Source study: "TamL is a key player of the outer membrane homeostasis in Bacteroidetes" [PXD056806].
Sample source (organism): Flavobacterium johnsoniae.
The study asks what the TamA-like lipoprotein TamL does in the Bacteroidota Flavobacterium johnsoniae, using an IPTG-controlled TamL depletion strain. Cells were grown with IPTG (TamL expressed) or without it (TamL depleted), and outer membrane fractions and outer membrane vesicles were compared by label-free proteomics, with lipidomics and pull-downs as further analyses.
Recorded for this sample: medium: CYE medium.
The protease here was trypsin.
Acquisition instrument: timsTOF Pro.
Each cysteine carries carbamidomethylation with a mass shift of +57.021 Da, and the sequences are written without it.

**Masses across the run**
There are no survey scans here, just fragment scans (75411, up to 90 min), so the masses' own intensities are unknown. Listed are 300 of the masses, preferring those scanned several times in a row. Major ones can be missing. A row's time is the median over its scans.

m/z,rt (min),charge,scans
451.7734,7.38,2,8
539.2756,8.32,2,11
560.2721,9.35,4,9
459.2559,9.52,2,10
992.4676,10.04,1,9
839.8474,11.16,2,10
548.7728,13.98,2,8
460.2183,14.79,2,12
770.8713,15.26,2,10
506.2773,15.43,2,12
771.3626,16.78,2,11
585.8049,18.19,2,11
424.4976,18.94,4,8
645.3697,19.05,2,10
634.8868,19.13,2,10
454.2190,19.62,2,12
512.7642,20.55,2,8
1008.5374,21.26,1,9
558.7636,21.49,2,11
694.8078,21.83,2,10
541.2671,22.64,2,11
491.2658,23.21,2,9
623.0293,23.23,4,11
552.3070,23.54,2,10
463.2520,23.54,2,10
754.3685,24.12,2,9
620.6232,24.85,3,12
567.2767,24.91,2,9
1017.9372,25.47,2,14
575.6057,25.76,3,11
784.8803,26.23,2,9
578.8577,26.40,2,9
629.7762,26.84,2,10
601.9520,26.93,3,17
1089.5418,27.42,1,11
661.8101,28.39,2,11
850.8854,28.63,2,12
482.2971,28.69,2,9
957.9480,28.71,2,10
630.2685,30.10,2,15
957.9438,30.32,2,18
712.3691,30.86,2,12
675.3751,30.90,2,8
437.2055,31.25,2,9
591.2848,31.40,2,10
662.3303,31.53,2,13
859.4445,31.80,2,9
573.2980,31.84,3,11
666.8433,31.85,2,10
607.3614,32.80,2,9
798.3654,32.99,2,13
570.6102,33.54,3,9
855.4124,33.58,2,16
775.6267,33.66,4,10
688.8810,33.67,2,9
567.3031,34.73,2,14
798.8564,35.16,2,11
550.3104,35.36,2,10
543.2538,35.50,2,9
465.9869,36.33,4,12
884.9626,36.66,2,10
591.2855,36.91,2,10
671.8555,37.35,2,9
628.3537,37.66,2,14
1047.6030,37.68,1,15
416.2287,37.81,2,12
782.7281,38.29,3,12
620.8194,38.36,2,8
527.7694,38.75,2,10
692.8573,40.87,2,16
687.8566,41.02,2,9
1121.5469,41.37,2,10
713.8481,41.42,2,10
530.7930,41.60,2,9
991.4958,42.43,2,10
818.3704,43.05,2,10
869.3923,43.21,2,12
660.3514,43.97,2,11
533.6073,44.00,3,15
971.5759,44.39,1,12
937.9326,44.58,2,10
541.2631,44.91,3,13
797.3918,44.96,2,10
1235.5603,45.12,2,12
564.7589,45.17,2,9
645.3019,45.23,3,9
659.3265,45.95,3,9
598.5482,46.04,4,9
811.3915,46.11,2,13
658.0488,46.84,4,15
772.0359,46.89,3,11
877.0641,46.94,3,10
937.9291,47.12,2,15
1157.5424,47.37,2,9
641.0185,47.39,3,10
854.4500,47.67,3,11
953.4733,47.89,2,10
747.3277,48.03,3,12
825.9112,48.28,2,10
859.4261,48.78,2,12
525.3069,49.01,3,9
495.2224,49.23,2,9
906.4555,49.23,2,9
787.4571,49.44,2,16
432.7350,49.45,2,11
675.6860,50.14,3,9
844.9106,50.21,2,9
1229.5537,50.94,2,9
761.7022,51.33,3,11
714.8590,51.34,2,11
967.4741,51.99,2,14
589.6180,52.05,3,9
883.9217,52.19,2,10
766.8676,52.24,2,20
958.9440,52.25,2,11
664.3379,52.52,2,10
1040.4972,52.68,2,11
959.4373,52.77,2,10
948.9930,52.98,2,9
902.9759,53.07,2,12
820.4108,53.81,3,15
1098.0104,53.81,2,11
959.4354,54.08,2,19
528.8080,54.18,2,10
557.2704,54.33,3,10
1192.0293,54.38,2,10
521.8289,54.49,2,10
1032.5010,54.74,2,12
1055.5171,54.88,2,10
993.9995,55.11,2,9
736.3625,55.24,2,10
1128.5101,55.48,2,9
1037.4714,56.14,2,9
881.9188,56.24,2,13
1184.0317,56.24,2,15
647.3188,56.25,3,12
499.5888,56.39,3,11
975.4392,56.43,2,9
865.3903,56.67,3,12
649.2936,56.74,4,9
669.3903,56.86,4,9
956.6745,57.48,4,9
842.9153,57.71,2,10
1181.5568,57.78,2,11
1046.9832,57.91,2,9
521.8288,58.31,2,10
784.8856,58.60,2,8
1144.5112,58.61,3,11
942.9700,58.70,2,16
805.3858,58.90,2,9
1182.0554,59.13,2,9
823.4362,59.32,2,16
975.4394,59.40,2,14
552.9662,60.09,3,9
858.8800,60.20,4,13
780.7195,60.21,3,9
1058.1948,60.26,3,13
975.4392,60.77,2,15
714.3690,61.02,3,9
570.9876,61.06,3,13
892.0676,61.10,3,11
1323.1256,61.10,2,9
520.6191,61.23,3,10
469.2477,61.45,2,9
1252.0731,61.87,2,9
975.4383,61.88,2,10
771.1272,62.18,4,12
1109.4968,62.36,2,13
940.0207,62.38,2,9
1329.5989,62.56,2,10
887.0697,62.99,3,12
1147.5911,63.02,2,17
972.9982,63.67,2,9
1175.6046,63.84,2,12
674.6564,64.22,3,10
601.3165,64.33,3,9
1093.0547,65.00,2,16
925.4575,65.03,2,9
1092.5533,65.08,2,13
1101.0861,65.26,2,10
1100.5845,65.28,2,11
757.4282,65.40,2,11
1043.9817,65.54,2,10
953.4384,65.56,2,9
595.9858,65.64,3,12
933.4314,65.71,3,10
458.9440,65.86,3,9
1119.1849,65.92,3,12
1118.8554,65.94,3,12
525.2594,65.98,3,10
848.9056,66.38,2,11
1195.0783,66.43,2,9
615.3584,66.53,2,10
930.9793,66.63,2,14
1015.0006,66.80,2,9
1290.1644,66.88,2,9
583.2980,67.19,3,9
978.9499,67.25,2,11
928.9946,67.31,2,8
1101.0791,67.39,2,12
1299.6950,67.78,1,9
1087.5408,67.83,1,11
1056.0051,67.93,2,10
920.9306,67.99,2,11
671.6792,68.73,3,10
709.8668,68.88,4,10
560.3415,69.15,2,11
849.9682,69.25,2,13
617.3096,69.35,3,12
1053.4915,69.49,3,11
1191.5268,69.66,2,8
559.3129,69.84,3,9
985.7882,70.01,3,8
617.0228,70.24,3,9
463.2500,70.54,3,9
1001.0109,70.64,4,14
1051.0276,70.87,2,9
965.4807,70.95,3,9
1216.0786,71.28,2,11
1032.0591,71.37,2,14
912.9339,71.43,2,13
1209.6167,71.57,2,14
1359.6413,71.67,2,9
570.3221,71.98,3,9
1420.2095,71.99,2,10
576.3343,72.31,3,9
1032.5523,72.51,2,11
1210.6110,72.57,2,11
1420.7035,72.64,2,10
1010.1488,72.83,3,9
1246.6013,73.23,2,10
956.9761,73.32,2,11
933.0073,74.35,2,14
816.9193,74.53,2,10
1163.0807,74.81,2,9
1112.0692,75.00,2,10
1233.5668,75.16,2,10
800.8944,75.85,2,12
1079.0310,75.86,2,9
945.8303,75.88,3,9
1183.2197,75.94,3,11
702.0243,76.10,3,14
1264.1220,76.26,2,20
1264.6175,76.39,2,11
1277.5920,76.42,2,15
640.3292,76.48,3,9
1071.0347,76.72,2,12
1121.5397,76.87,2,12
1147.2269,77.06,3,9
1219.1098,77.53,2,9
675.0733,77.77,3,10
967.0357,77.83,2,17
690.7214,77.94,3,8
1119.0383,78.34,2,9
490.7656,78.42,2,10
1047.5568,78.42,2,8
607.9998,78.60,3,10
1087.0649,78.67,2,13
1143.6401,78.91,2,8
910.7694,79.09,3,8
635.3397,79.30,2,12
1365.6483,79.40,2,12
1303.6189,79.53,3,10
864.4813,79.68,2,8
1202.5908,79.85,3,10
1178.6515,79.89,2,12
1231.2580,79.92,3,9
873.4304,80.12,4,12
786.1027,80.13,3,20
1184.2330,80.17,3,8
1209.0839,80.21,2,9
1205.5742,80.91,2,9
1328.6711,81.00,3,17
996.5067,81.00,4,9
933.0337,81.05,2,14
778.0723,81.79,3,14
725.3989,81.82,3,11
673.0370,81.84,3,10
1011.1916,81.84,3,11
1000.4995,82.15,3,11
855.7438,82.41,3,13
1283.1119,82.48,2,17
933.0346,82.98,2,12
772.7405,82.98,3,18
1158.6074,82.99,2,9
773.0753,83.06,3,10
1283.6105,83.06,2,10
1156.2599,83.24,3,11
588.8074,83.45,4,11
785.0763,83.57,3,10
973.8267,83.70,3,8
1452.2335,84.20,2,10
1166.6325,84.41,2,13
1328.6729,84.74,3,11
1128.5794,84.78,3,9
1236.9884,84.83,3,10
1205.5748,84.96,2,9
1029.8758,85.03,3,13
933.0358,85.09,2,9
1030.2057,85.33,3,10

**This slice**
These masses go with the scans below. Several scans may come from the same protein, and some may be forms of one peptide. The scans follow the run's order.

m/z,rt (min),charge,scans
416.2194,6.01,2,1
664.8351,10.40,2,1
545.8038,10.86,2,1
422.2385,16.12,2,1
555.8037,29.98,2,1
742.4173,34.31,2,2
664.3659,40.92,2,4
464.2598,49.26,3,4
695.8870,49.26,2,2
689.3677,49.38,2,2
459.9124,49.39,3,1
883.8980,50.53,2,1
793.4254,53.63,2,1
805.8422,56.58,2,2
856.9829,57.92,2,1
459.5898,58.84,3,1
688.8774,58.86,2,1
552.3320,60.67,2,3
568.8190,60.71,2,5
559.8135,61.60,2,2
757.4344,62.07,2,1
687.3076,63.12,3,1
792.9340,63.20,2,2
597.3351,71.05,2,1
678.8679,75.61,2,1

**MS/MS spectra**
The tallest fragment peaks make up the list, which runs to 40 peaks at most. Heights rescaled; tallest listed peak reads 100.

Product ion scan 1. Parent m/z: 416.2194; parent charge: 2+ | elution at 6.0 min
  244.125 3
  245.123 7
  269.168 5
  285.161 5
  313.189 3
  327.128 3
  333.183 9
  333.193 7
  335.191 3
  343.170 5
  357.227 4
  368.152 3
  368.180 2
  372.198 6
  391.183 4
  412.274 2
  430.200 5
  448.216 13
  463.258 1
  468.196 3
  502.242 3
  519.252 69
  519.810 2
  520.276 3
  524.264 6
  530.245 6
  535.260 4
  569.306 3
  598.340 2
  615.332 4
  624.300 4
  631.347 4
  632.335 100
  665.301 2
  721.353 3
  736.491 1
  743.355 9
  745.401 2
Interpretation: AQLADASR
Reliability: confident
Other candidates: nothing close
Source protein: SprD (sprD, A1E5U4)
What each peak is: 333.18 is y(3) +ASR, 448.22 is y(4) +D, 519.25 is y(5) +A, 632.34 is y(6) +L, 313.19 is b(3) +AQL, 245.12 is y(2)-NH3, 430.20 is y(4)-H2O

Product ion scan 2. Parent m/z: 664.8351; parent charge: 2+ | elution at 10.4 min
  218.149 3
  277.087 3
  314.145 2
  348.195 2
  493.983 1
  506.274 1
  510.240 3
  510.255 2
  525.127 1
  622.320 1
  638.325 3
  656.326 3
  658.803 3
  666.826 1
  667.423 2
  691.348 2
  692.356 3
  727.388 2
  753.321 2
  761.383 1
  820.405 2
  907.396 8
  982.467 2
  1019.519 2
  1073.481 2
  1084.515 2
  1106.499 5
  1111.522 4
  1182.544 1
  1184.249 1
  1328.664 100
Interpretation: VRYSNAQYEAK
Reliability: probable
Other candidates: nothing close
Source protein: Outer membrane protein TolC (SAMN05444388_11041, A0A1M5SL23)
What each peak is: 218.15 is y(2) +AK, 510.26 is y(4) +YE, 638.33 is y(5) +Q, 1073.48 is y(9), 506.27 is b(4), 691.35 is b(6) +NA, 982.47 is b(8) +QY, 1111.52 is b(9) +E, 1182.54 is b(10) +A, 656.33 is precursor-NH3^2+, 1328.66 is precursor

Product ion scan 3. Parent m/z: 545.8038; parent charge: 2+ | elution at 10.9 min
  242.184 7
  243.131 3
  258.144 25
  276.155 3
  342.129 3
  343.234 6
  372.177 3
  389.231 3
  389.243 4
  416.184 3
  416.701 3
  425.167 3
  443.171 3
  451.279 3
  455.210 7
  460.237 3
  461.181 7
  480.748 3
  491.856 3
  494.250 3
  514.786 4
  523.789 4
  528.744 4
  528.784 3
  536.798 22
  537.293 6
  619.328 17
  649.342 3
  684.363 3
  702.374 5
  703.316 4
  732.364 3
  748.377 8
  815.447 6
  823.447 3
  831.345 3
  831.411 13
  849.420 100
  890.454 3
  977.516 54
Interpretation: IKTETEIEK
Reliability: confident
Other candidates: nothing close
Source protein: SprD (sprD, A1E5U4)
What each peak is: 276.16 is y(2) +EK, 389.24 is y(3) +I, 619.33 is y(5) +TE, 748.38 is y(6) +E, 849.42 is y(7) +T, 977.52 is y(8) +K, 242.18 is b(2) +IK, 343.23 is b(3) +T, 702.37 is b(6) +ETE, 815.45 is b(7) +I, 258.14 is y(2)-H2O, 831.41 is y(7)-H2O, 416.70 is y(7)-NH3^2+, 480.75 is y(8)-NH3^2+, 684.36 is b(6)-H2O, 536.80 is precursor-H2O^2+, 537.29 is precursor-NH3^2+, 372.18 is int EIE, 460.24 is int KTET

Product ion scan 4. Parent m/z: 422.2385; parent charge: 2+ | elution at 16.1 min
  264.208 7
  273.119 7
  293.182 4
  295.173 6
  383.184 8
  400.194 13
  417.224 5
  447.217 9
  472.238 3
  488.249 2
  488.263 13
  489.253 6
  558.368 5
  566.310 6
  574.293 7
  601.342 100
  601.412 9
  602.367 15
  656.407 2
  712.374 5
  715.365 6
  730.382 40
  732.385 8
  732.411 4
Interpretation: LELAQNR
Reliability: confident
Other candidates: nothing close
Source protein: Outer membrane protein TolC (SAMN05444388_11041, A0A1M5SL23)
What each peak is: 417.22 is y(3) +QNR, 488.26 is y(4) +A, 601.34 is y(5) +L, 730.38 is y(6) +E, 400.19 is y(3)-NH3, 712.37 is y(6)-H2O

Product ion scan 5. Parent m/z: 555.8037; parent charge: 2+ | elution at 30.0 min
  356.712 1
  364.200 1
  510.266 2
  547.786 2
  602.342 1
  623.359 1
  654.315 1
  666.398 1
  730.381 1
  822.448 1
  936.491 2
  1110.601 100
Interpretation: [Gln->pyro-Glu]-QRLELAQNR
Reliability: probable
Other candidates: nothing close
Source protein: Outer membrane protein TolC (SAMN05444388_11041, A0A1M5SL23)
What each peak is: 730.38 is y(6), 510.27 is b(4), 623.36 is b(5) +L, 822.45 is b(7) +AQ, 936.49 is b(8) +N, 364.20 is b(3)-NH3, 1110.60 is precursor

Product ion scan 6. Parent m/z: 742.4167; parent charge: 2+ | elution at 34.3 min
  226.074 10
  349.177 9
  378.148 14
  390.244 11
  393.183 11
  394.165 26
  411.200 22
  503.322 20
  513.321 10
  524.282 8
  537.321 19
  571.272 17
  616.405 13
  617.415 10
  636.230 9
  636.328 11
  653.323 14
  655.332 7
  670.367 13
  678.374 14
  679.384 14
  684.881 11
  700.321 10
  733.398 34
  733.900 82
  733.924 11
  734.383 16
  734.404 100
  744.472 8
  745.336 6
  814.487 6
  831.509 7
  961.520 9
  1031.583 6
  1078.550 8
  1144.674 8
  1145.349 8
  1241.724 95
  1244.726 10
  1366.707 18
Interpretation: QNPALESQIISKR
Reliability: confident
Other candidates: nothing close
Source protein: Outer membrane protein TolC (SAMN05444388_11041, A0A1M5SL23)
What each peak is: 390.24 is y(3) +SKR, 503.32 is y(4) +I, 616.41 is y(5) +I, 744.47 is y(6) +Q, 831.51 is y(7) +S, 537.32 is y(9)^2+ +LE, 1144.67 is y(10) +A, 1241.72 is y(11) +P, 678.37 is y(12)^2+ +N, 411.20 is b(4), 524.28 is b(5) +L, 653.32 is b(6) +E, 814.49 is y(7)-NH3, 393.18 is b(4)-H2O, 394.17 is b(4)-NH3, 733.40 is precursor-H2O^2+, 733.90 is precursor-NH3^2+, 734.40 is precursor-NH3^2+ isotope

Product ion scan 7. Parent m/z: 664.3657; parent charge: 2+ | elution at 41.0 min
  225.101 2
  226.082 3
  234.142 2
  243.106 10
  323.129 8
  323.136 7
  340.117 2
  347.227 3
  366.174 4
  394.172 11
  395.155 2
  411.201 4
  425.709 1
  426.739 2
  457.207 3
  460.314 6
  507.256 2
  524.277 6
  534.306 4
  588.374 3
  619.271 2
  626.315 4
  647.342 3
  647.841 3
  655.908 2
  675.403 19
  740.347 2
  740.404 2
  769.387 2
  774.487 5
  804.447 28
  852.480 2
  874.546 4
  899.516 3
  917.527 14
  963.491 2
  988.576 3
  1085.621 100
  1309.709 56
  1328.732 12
Compared with scan 6, this peptide measures about 156.10 Da lighter. The peaks in common include scan 6's b(4) and b(5). Moved by the same mass: that scan's y(3) to 234.14 (y(2) here), y(4) to 347.23 (y(3) here), y(5) to 460.31 (y(4) here), y(6) to 588.37 (y(5) here), y(7) to 675.40 (y(6) here).
Interpretation: QNPALESQIISK
Reliability: confident
Other candidates: nothing close
Source protein: Outer membrane protein TolC (SAMN05444388_11041, A0A1M5SL23)
What each peak is: 234.14 is y(2) +SK, 347.23 is y(3) +I, 460.31 is y(4) +I, 588.37 is y(5) +Q, 675.40 is y(6) +S, 804.45 is y(7) +E, 917.53 is y(8) +L, 988.58 is y(9) +A, 1085.62 is y(10) +P, 243.11 is b(2) +QN, 411.20 is b(4) +PA, 524.28 is b(5) +L, 740.35 is b(7) +ES, 899.52 is y(8)-H2O, 534.31 is y(10)-H2O^2+, 225.10 is b(2)-H2O, 226.08 is b(2)-NH3, 323.14 is b(3)-NH3, 394.17 is b(4)-NH3, 507.26 is b(5)-NH3, 963.49 is b(9)-H2O, 626.32 is int PALESQ

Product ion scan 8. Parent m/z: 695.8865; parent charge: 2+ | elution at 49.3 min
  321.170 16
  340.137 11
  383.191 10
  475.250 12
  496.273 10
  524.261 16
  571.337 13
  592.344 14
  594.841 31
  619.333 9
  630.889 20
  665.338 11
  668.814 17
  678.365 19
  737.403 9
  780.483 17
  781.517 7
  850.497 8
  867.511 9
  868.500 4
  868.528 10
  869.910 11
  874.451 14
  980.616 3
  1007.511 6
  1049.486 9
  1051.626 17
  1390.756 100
Interpretation: MAHAISPIANPLR
Reliability: probable
Other candidates: nothing close
Source protein: Large ribosomal subunit protein uL29 (rpmC, A5FMZ2)
What each peak is: 780.48 is y(7), 867.51 is y(8) +S, 1051.63 is y(10) +AI, 594.84 is y(11)^2+ +H, 340.14 is b(3) +MAH, 524.26 is b(5) +AI, 874.45 is b(9)-H2O, 1390.76 is precursor

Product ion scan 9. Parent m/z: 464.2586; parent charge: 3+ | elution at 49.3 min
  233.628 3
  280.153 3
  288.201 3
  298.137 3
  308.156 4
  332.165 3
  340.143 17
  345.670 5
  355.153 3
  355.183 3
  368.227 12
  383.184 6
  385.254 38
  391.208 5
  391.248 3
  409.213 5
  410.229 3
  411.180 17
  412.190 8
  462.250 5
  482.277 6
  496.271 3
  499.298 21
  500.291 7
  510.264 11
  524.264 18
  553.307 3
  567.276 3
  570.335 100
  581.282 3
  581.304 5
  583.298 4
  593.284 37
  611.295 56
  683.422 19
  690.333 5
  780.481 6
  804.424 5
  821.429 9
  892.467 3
Interpretation: MAHAISPIANPLR
Reliability: confident
Other candidates: nothing close
Source protein: Large ribosomal subunit protein uL29 (rpmC, A5FMZ2)
What each peak is: 288.20 is y(2) +LR, 385.25 is y(3) +P, 499.30 is y(4) +N, 570.34 is y(5) +A, 683.42 is y(6) +I, 340.14 is b(3) +MAH, 411.18 is b(4) +A, 524.26 is b(5) +I, 611.30 is b(6) +S, 821.43 is b(8) +PI, 892.47 is b(9) +A, 368.23 is y(3)-NH3, 482.28 is y(4)-NH3, 553.31 is y(5)-NH3, 593.28 is b(6)-H2O, 690.33 is b(7)-H2O, 345.67 is b(7)-H2O^2+, 383.18 is a(4), 496.27 is a(5), 583.30 is a(6)

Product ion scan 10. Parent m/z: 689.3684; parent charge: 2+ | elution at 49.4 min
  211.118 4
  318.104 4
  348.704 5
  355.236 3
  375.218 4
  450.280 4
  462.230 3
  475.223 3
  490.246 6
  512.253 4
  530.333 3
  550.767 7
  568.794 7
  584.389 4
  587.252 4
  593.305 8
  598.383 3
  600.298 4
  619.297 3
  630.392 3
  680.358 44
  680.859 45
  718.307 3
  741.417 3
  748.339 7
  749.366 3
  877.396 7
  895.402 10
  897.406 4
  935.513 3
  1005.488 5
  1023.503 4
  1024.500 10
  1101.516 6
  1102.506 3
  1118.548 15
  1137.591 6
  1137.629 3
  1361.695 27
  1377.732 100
Interpretation: QILKFEEDDLK
Reliability: confident
Other candidates: nothing close
Source protein: Outer membrane protein beta-barrel domain-containing protein (Fjoh_1789, A5FIZ8)
What each peak is: 375.22 is y(3) +DLK, 490.25 is y(4) +D, 619.30 is y(5) +E, 748.34 is y(6) +E, 895.40 is y(7) +F, 1023.50 is y(8) +K, 512.25 is y(8)^2+, 568.79 is y(9)^2+ +L, 355.24 is b(3) +QIL, 630.39 is b(5) +KF, 1118.55 is b(9), 877.40 is y(7)-H2O, 1005.49 is y(8)-H2O, 741.42 is b(6)-H2O, 1101.52 is b(9)-NH3, 550.77 is b(9)-H2O^2+, 680.36 is precursor-H2O^2+, 680.86 is precursor-NH3^2+, 1377.73 is precursor

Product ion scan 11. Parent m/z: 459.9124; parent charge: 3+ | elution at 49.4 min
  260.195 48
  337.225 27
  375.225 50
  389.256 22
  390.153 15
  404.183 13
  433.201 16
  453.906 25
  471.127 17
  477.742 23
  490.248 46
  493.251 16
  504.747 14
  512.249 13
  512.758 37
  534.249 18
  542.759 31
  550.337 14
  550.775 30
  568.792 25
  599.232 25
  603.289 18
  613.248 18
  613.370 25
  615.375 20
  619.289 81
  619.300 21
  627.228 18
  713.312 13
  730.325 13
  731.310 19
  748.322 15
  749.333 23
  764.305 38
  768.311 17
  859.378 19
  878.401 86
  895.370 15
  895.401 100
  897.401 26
Same neutral mass as scan 10, in a different charge state and at about the same time. The peaks in common include that scan's y(3), y(4), y(5), y(7), y(8)^2+ and y(9)^2+.
Interpretation: QILKFEEDDLK
Reliability: confident
Other candidates: nothing close
Source protein: Outer membrane protein beta-barrel domain-containing protein (Fjoh_1789, A5FIZ8)
What each peak is: 260.20 is y(2) +LK, 375.23 is y(3) +D, 490.25 is y(4) +D, 619.29 is y(5) +E, 895.40 is y(7) +FE, 512.25 is y(8)^2+ +K, 568.79 is y(9)^2+ +L, 730.33 is y(6)-H2O, 731.31 is y(6)-NH3, 337.23 is b(3)-H2O, 613.37 is b(5)-NH3, 493.25 is b(8)-H2O^2+, 453.91 is precursor-H2O^3+, 534.25 is int KFEE

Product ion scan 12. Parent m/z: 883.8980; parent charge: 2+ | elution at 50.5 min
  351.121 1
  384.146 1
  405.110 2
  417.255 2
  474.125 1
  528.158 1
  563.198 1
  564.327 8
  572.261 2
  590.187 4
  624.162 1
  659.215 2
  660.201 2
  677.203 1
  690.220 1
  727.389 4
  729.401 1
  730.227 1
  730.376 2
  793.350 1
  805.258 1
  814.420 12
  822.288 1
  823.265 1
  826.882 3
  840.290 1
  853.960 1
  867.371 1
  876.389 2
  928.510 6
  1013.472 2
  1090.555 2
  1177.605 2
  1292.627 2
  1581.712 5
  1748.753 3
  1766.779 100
Interpretation: NACEDSYISYFNKR
Reliability: confident
Other candidates: nothing close
Source protein: Hypothetical lipoprotein (Fjoh_2151, A5FHZ5)
What each peak is: 417.26 is y(3) +NKR, 564.33 is y(4) +F, 727.39 is y(5) +Y, 814.42 is y(6) +S, 1090.56 is y(8) +YI, 1177.61 is y(9) +S, 1292.63 is y(10) +D, 1581.71 is y(12) +CE, 826.88 is y(13)^2+ +A, 590.19 is b(5), 840.29 is b(7) +SY, 659.22 is b(6)-H2O, 660.20 is b(6)-NH3, 822.29 is b(7)-H2O, 823.27 is b(7)-NH3, 1766.78 is precursor, 405.11 is int CED

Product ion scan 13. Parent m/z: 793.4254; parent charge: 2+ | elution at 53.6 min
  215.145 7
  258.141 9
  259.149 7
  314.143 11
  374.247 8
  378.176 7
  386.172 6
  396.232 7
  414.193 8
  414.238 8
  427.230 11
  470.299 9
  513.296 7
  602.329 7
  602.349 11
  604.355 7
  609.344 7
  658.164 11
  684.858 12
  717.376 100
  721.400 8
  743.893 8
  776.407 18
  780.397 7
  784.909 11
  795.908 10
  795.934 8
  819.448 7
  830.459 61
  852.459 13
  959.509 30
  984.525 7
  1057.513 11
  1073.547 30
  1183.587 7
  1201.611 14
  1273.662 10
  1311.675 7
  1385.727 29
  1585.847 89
Interpretation: VTLAQNELN[Deamidated]DLVQK
Reliability: confident
Other candidates: nothing close
Source protein: Outer membrane protein beta-barrel domain-containing protein (Fjoh_1789, A5FIZ8)
What each peak is: 374.25 is y(3) +VQK, 602.35 is y(5) +DL, 717.38 is y(6) +N[Deamidated], 830.46 is y(7) +L, 959.51 is y(8) +E, 1073.55 is y(9) +N, 1201.61 is y(10) +Q, 1385.73 is y(12) +LA, 743.89 is y(13)^2+ +T, 513.30 is b(5), 1311.68 is b(12), 258.14 is y(2)-NH3, 470.30 is y(4)-NH3, 1183.59 is y(10)-H2O, 684.86 is y(12)-NH3^2+, 609.34 is b(6)-H2O, 852.46 is b(8)-NH3, 784.91 is precursor-NH3^2+, 1585.85 is precursor, 314.14 is int AQN, 414.24 is int TLAQ, 427.23 is int LAQN

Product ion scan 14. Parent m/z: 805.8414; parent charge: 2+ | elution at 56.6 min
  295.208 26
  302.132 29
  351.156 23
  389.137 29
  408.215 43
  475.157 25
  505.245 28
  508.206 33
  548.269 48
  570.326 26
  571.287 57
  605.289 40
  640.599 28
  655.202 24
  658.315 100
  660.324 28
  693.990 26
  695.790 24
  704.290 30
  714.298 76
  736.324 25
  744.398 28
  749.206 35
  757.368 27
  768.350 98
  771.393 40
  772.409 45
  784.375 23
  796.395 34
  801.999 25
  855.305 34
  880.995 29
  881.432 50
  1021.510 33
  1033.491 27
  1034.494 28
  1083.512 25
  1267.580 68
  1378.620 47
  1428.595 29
Compared with scan 12, the neutral mass is about 156.11 Da lighter. Shifted by that mass: that scan's y(4) to 408.22 (y(3) here), y(5) to 571.29 (y(4) here), y(6) to 658.32 (y(5) here), y(9) to 1021.51 (y(8) here).
Interpretation: NACEDSYISYFNK
Reliability: probable
Other candidates: nothing close
Source protein: Hypothetical lipoprotein (Fjoh_2151, A5FHZ5)
What each peak is: 408.22 is y(3) +FNK, 571.29 is y(4) +Y, 658.32 is y(5) +S, 771.39 is y(6) +I, 1021.51 is y(8) +SY, 475.16 is b(4), 704.29 is y(11)-H2O^2+

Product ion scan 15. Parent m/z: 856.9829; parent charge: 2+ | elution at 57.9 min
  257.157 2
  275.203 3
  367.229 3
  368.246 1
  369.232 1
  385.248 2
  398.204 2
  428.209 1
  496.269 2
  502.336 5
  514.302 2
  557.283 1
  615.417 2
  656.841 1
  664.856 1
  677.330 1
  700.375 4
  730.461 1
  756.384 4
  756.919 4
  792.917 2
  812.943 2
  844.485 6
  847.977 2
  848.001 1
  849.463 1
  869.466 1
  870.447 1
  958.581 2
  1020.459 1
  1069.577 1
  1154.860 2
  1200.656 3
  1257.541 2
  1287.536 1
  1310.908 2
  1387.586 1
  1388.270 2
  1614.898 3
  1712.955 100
Interpretation: VTLAQNELNDLVQKK
Reliability: confident
Other candidates: nothing close
Source protein: Outer membrane protein beta-barrel domain-containing protein (Fjoh_1789, A5FIZ8)
What each peak is: 275.20 is y(2) +KK, 502.34 is y(4) +VQ, 615.42 is y(5) +L, 844.49 is y(7) +ND, 1200.66 is y(10) +NEL, 664.86 is y(11)^2+ +Q, 700.38 is y(12)^2+ +A, 756.92 is y(13)^2+ +L, 385.25 is b(4), 756.38 is b(7) +QNE, 869.47 is b(8) +L, 1069.58 is y(9)-NH3, 367.23 is b(4)-H2O, 496.27 is b(5)-NH3, 847.98 is precursor-H2O^2+, 1712.96 is precursor

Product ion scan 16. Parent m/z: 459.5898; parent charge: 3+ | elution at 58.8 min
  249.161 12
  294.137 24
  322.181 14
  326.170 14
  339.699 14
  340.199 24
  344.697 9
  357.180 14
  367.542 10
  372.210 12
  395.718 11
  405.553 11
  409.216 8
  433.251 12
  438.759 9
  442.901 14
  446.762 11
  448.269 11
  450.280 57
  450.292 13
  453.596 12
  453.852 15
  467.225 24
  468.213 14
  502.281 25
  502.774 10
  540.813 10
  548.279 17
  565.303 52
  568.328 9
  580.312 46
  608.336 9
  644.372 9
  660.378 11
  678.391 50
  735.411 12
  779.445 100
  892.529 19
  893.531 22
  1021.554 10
Interpretation: QNLEITLDKFR
Reliability: confident
Other candidates: nothing close
Source protein: Outer membrane protein TolC (SAMN05444388_11041, A0A1M5SL23)
What each peak is: 322.18 is y(2) +FR, 450.28 is y(3) +K, 565.30 is y(4) +D, 678.39 is y(5) +L, 339.70 is y(5)^2+, 779.45 is y(6) +T, 892.53 is y(7) +I, 446.76 is y(7)^2+, 1021.55 is y(8) +E, 433.25 is y(3)-NH3, 548.28 is y(4)-NH3, 660.38 is y(5)-H2O, 502.28 is y(8)-H2O^2+, 502.77 is y(8)-NH3^2+, 467.23 is b(4)-H2O, 468.21 is b(4)-NH3, 580.31 is b(5)-H2O

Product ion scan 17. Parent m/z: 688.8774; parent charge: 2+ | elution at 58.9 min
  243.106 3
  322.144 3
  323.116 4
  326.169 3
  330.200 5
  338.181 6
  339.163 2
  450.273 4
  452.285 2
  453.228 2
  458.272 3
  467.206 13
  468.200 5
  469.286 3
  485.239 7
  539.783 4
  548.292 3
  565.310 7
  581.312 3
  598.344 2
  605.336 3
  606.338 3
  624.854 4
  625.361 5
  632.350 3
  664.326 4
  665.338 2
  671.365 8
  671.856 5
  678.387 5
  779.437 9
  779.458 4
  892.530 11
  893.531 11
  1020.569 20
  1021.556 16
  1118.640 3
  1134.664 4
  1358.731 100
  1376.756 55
Same neutral mass as scan 16, at another charge and at about the same time. Shared peaks include that scan's y(4), y(5), y(6), y(7) and y(8).
Interpretation: QNLEITLDKFR
Reliability: confident
Other candidates: nothing close
Source protein: Outer membrane protein TolC (SAMN05444388_11041, A0A1M5SL23)
What each peak is: 565.31 is y(4), 678.39 is y(5) +L, 779.44 is y(6) +T, 892.53 is y(7) +I, 1021.56 is y(8) +E, 1134.66 is y(9) +L, 624.85 is y(10)^2+ +N, 243.11 is b(2) +QN, 485.24 is b(4) +LE, 548.29 is y(4)-NH3, 338.18 is b(3)-H2O, 339.16 is b(3)-NH3, 468.20 is b(4)-NH3, 1376.76 is precursor, 625.36 is y(10)^2+ isotope, 893.53 is y(7) isotope

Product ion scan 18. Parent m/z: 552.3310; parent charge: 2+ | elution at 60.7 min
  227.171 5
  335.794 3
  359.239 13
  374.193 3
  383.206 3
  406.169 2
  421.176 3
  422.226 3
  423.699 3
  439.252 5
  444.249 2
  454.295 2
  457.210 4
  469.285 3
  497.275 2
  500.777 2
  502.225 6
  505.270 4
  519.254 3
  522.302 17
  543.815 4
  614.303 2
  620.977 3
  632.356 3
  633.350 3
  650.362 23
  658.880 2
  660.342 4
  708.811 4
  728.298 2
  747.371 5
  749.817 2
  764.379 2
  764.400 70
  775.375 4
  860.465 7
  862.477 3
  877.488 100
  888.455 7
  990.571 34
Interpretation: ILLNQYLAR
Reliability: confident
Other candidates: nothing close
Source protein: Outer membrane protein TolC (SAMN05444388_11041, A0A1M5SL23)
What each peak is: 359.24 is y(3) +LAR, 522.30 is y(4) +Y, 650.36 is y(5) +Q, 764.40 is y(6) +N, 877.49 is y(7) +L, 439.25 is y(7)^2+, 990.57 is y(8) +L, 505.27 is y(4)-NH3, 747.37 is y(6)-NH3, 374.19 is y(6)-NH3^2+, 860.47 is y(7)-NH3, 543.82 is precursor-NH3^2+, 406.17 is int NQY, 519.25 is int LNQY

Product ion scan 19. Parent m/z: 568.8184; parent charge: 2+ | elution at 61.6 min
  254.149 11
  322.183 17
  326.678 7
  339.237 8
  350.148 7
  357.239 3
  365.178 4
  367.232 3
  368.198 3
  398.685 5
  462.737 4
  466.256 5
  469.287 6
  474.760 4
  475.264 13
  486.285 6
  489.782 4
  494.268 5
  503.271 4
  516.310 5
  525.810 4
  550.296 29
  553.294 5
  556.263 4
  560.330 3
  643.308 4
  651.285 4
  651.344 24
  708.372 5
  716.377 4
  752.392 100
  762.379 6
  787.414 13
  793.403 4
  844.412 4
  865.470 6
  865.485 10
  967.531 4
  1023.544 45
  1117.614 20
Interpretation: IGTITTIDFR
Reliability: likely
Other candidates: IGTITTLDFR (unlikely)
Source protein: Outer membrane protein TolC (SAMN05444388_11041, A0A1M5SL23)
What each peak is (first sequence): 322.18 is y(2) +FR, 550.30 is y(4) +ID, 651.34 is y(5) +T, 752.39 is y(6) +T, 1023.54 is y(9) +GTI, 486.29 is b(5), 474.76 is y(8)-H2O^2+, 503.27 is y(9)-H2O^2+, 254.15 is b(3)-H2O, 367.23 is b(4)-H2O

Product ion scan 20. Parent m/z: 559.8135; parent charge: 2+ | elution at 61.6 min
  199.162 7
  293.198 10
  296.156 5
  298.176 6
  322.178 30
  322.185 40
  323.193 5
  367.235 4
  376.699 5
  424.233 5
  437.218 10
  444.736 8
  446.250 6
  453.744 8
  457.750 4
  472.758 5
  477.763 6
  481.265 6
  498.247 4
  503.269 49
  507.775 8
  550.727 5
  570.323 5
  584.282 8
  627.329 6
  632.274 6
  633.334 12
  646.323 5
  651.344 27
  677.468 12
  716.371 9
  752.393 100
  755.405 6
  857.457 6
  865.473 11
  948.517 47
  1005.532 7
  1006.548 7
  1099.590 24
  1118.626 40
Interpretation: IGT[Dehydrated]ITTIDFR
Reliability: possible
Other candidates: IGT[Dehydrated]ITTLDFR (unlikely)
Source protein: Outer membrane protein TolC (SAMN05444388_11041, A0A1M5SL23)
What each peak is (first sequence): 322.19 is y(2) +FR, 437.22 is y(3) +D, 651.34 is y(5) +TI, 752.39 is y(6) +T, 376.70 is y(6)^2+, 865.47 is y(7) +I, 948.52 is y(8) +T[Dehydrated], 1005.53 is y(9) +G, 503.27 is y(9)^2+, 367.24 is b(4), 633.33 is y(5)-H2O, 424.23 is y(7)-H2O^2+, 298.18 is int T[Dehydrated]IT

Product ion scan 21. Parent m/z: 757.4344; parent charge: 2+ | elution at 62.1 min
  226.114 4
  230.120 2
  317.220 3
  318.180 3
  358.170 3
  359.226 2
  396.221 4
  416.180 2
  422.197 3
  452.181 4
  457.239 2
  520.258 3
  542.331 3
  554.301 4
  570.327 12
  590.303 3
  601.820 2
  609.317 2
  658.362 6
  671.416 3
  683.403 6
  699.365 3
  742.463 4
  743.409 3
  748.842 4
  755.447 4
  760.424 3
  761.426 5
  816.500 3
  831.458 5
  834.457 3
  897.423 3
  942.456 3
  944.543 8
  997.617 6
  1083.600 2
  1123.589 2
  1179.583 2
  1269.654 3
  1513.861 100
Interpretation: KVDNIIATIDLNGK
Reliability: probable
Other candidates: nothing close
Source protein: Transketolase (SAMN05444388_10326, A0A1M7E1N8)
What each peak is: 318.18 is y(3) +NGK, 760.42 is y(7), 831.46 is y(8) +A, 944.54 is y(9) +I, 457.24 is b(4), 570.33 is b(5) +I, 683.40 is b(6) +I, 1083.60 is b(10), 1269.65 is y(12)-NH3, 542.33 is a(5), 1513.86 is precursor

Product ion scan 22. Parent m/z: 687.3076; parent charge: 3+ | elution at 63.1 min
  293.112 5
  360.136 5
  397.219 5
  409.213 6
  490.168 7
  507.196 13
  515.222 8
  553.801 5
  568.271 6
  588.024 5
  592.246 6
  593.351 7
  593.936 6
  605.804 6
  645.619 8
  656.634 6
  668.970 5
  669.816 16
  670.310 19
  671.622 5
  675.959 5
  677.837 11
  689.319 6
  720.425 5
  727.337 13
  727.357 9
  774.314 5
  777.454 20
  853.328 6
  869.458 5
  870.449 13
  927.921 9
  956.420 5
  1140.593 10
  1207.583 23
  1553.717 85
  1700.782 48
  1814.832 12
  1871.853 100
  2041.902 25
Interpretation: GMGNFTNMGGSHEFAIAYR
Reliability: confident
Other candidates: nothing close
Source protein: SprD (sprD, A1E5U4)
What each peak is: 409.21 is y(3) +AYR, 593.35 is y(5) +AI, 869.46 is y(7) +EF, 1207.58 is y(11), 669.82 is y(12)^2+ +M, 1553.72 is y(14) +TN, 1700.78 is y(15) +F, 1814.83 is y(16) +N, 1871.85 is y(17) +G, 360.14 is b(4), 507.20 is b(5) +F, 853.33 is b(8) +TNM, 927.92 is y(17)-NH3^2+, 490.17 is b(5)-NH3

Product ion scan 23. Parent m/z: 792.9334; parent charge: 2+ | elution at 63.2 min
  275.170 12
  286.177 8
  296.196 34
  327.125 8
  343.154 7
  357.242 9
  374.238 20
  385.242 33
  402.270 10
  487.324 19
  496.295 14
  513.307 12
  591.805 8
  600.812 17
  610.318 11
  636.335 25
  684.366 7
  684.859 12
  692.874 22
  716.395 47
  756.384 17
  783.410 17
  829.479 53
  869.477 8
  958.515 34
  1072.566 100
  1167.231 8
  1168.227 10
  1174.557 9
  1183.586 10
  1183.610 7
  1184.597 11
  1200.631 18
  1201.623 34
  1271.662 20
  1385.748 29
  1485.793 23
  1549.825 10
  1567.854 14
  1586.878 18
Against scan 13, this peptide measures about 0.98 Da lighter. The peaks in common include that scan's b(5) and y(3). Moved by the same mass: that scan's y(6) to 716.40, y(7) to 829.48, y(8) to 958.52, y(9) to 1072.57, y(10) to 1200.63.
Interpretation: VTLAQNELNDLVQK
Reliability: confident
Other candidates: nothing close
Source protein: Outer membrane protein beta-barrel domain-containing protein (Fjoh_1789, A5FIZ8)
What each peak is: 275.17 is y(2) +QK, 374.24 is y(3) +V, 487.32 is y(4) +L, 716.40 is y(6) +ND, 829.48 is y(7) +L, 958.52 is y(8) +E, 1072.57 is y(9) +N, 1200.63 is y(10) +Q, 600.81 is y(10)^2+, 1271.66 is y(11) +A, 636.34 is y(11)^2+, 692.87 is y(12)^2+ +L, 1485.79 is y(13) +T, 385.24 is b(4), 513.31 is b(5) +Q, 756.38 is b(7) +NE, 869.48 is b(8) +L, 1183.59 is y(10)-NH3, 591.81 is y(10)-H2O^2+, 684.37 is y(12)-NH3^2+, 296.20 is b(3)-H2O, 610.32 is b(6)-NH3, 286.18 is int TLA, 1184.60 is y(10)-NH3 isotope

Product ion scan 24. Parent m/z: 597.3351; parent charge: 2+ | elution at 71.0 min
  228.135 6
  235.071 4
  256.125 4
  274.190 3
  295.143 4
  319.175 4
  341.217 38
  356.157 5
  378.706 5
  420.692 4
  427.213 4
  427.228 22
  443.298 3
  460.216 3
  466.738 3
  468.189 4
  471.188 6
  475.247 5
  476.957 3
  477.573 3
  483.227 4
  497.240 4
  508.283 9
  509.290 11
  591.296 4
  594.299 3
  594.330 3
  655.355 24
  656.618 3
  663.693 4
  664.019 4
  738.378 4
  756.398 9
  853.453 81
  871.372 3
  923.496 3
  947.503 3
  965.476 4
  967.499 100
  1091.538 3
Interpretation: LINPTFSFVR
Reliability: confident
Other candidates: nothing close
Source protein: SprD (sprD, A1E5U4)
What each peak is: 274.19 is y(2) +VR, 508.28 is y(4) +SF, 655.36 is y(5) +F, 756.40 is y(6) +T, 378.71 is y(6)^2+, 853.45 is y(7) +P, 427.23 is y(7)^2+, 967.50 is y(8) +N, 341.22 is b(3) +LIN, 319.18 is y(5)-H2O^2+, 475.25 is y(8)-H2O^2+, 228.14 is int IN, 460.22 is int NPTF

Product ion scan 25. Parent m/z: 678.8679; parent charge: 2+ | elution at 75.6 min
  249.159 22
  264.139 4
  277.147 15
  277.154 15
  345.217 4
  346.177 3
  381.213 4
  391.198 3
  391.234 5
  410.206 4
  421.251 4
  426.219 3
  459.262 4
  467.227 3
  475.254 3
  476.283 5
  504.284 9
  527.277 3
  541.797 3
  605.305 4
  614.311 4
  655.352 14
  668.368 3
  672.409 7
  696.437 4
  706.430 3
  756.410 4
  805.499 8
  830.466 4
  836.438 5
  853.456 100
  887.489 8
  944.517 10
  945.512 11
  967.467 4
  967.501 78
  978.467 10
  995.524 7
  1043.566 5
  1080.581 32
Relative to scan 24, the neutral mass is about 163.07 Da heavier. Recurring here: that scan's y(5), y(6), y(7) and y(8). Moved by the same mass: scan 24's b(3) to 504.28 (b(4) here).
Interpretation: YLINPTFSFVR
Reliability: confident
Other candidates: nothing close
Source protein: SprD (sprD, A1E5U4)
What each peak is: 421.25 is y(3) +FVR, 655.35 is y(5) +FS, 756.41 is y(6) +T, 853.46 is y(7) +P, 967.50 is y(8) +N, 1080.58 is y(9) +I, 277.15 is b(2) +YL, 504.28 is b(4) +IN, 836.44 is y(7)-NH3, 475.25 is y(8)-H2O^2+, 249.16 is a(2), 476.28 is a(4), 346.18 is int PTF

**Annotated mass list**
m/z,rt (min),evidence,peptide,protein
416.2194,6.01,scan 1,AQLADASR,sprD
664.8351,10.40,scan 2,VRYSNAQYEAK,Outer membrane protein TolC (A0A1M5SL23)
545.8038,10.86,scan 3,IKTETEIEK,sprD
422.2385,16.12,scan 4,LELAQNR,Outer membrane protein TolC (A0A1M5SL23)
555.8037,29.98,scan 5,[Gln->pyro-Glu]-QRLELAQNR,Outer membrane protein TolC (A0A1M5SL23)
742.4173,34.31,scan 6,QNPALESQIISKR,Outer membrane protein TolC (A0A1M5SL23)
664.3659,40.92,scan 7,QNPALESQIISK,Outer membrane protein TolC (A0A1M5SL23)
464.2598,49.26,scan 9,MAHAISPIANPLR,rpmC
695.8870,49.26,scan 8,MAHAISPIANPLR,rpmC
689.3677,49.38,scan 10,QILKFEEDDLK,Outer membrane protein beta-barrel domain-containing protein (A5FIZ8)
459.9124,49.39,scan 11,QILKFEEDDLK,Outer membrane protein beta-barrel domain-containing protein (A5FIZ8)
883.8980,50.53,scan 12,NACEDSYISYFNKR,Hypothetical lipoprotein (A5FHZ5)
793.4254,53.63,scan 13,VTLAQNELN[Deamidated]DLVQK,Outer membrane protein beta-barrel domain-containing protein (A5FIZ8)
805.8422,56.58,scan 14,NACEDSYISYFNK,Hypothetical lipoprotein (A5FHZ5)
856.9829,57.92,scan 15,VTLAQNELNDLVQKK,Outer membrane protein beta-barrel domain-containing protein (A5FIZ8)
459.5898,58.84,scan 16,QNLEITLDKFR,Outer membrane protein TolC (A0A1M5SL23)
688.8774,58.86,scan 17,QNLEITLDKFR,Outer membrane protein TolC (A0A1M5SL23)
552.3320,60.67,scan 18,ILLNQYLAR,Outer membrane protein TolC (A0A1M5SL23)
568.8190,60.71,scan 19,IGTITTIDFR (I or L uncertain),Outer membrane protein TolC (A0A1M5SL23)
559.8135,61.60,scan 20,IGT[Dehydrated]ITTIDFR (I or L uncertain),Outer membrane protein TolC (A0A1M5SL23)
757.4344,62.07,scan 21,KVDNIIATIDLNGK,Transketolase (A0A1M7E1N8)
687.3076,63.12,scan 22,GMGNFTNMGGSHEFAIAYR,sprD
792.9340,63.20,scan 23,VTLAQNELNDLVQK,Outer membrane protein beta-barrel domain-containing protein (A5FIZ8)
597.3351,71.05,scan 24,LINPTFSFVR,sprD
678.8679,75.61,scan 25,YLINPTFSFVR,sprD

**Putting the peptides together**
- Scans 1, 3, 22, 24 and 25: 5 peptides of SprD (sprD, A1E5U4). These scans cover residues 44-54, 282-300, 1375-1382 and 1441-1449 of its 1588 residues.
- Scans 2, 4, 5, 6, 7, 16, 17, 18, 19 and 20: 8 peptides of Outer membrane protein TolC (SAMN05444388_11041, A0A1M5SL23). These scans cover residues 171-179, 216-224, 254-266, 380-400 and 411-421 of its 436 residues.
- Scans 10, 11, 13, 15 and 23: 3 peptides of Outer membrane protein beta-barrel domain-containing protein (Fjoh_1789, A5FIZ8). These scans cover residues 87-101 and 274-284 of its 342 residues.
- Scans 12 and 14: 2 peptides of Hypothetical lipoprotein (Fjoh_2151, A5FHZ5). These scans cover residues 349-362 of its 395 residues.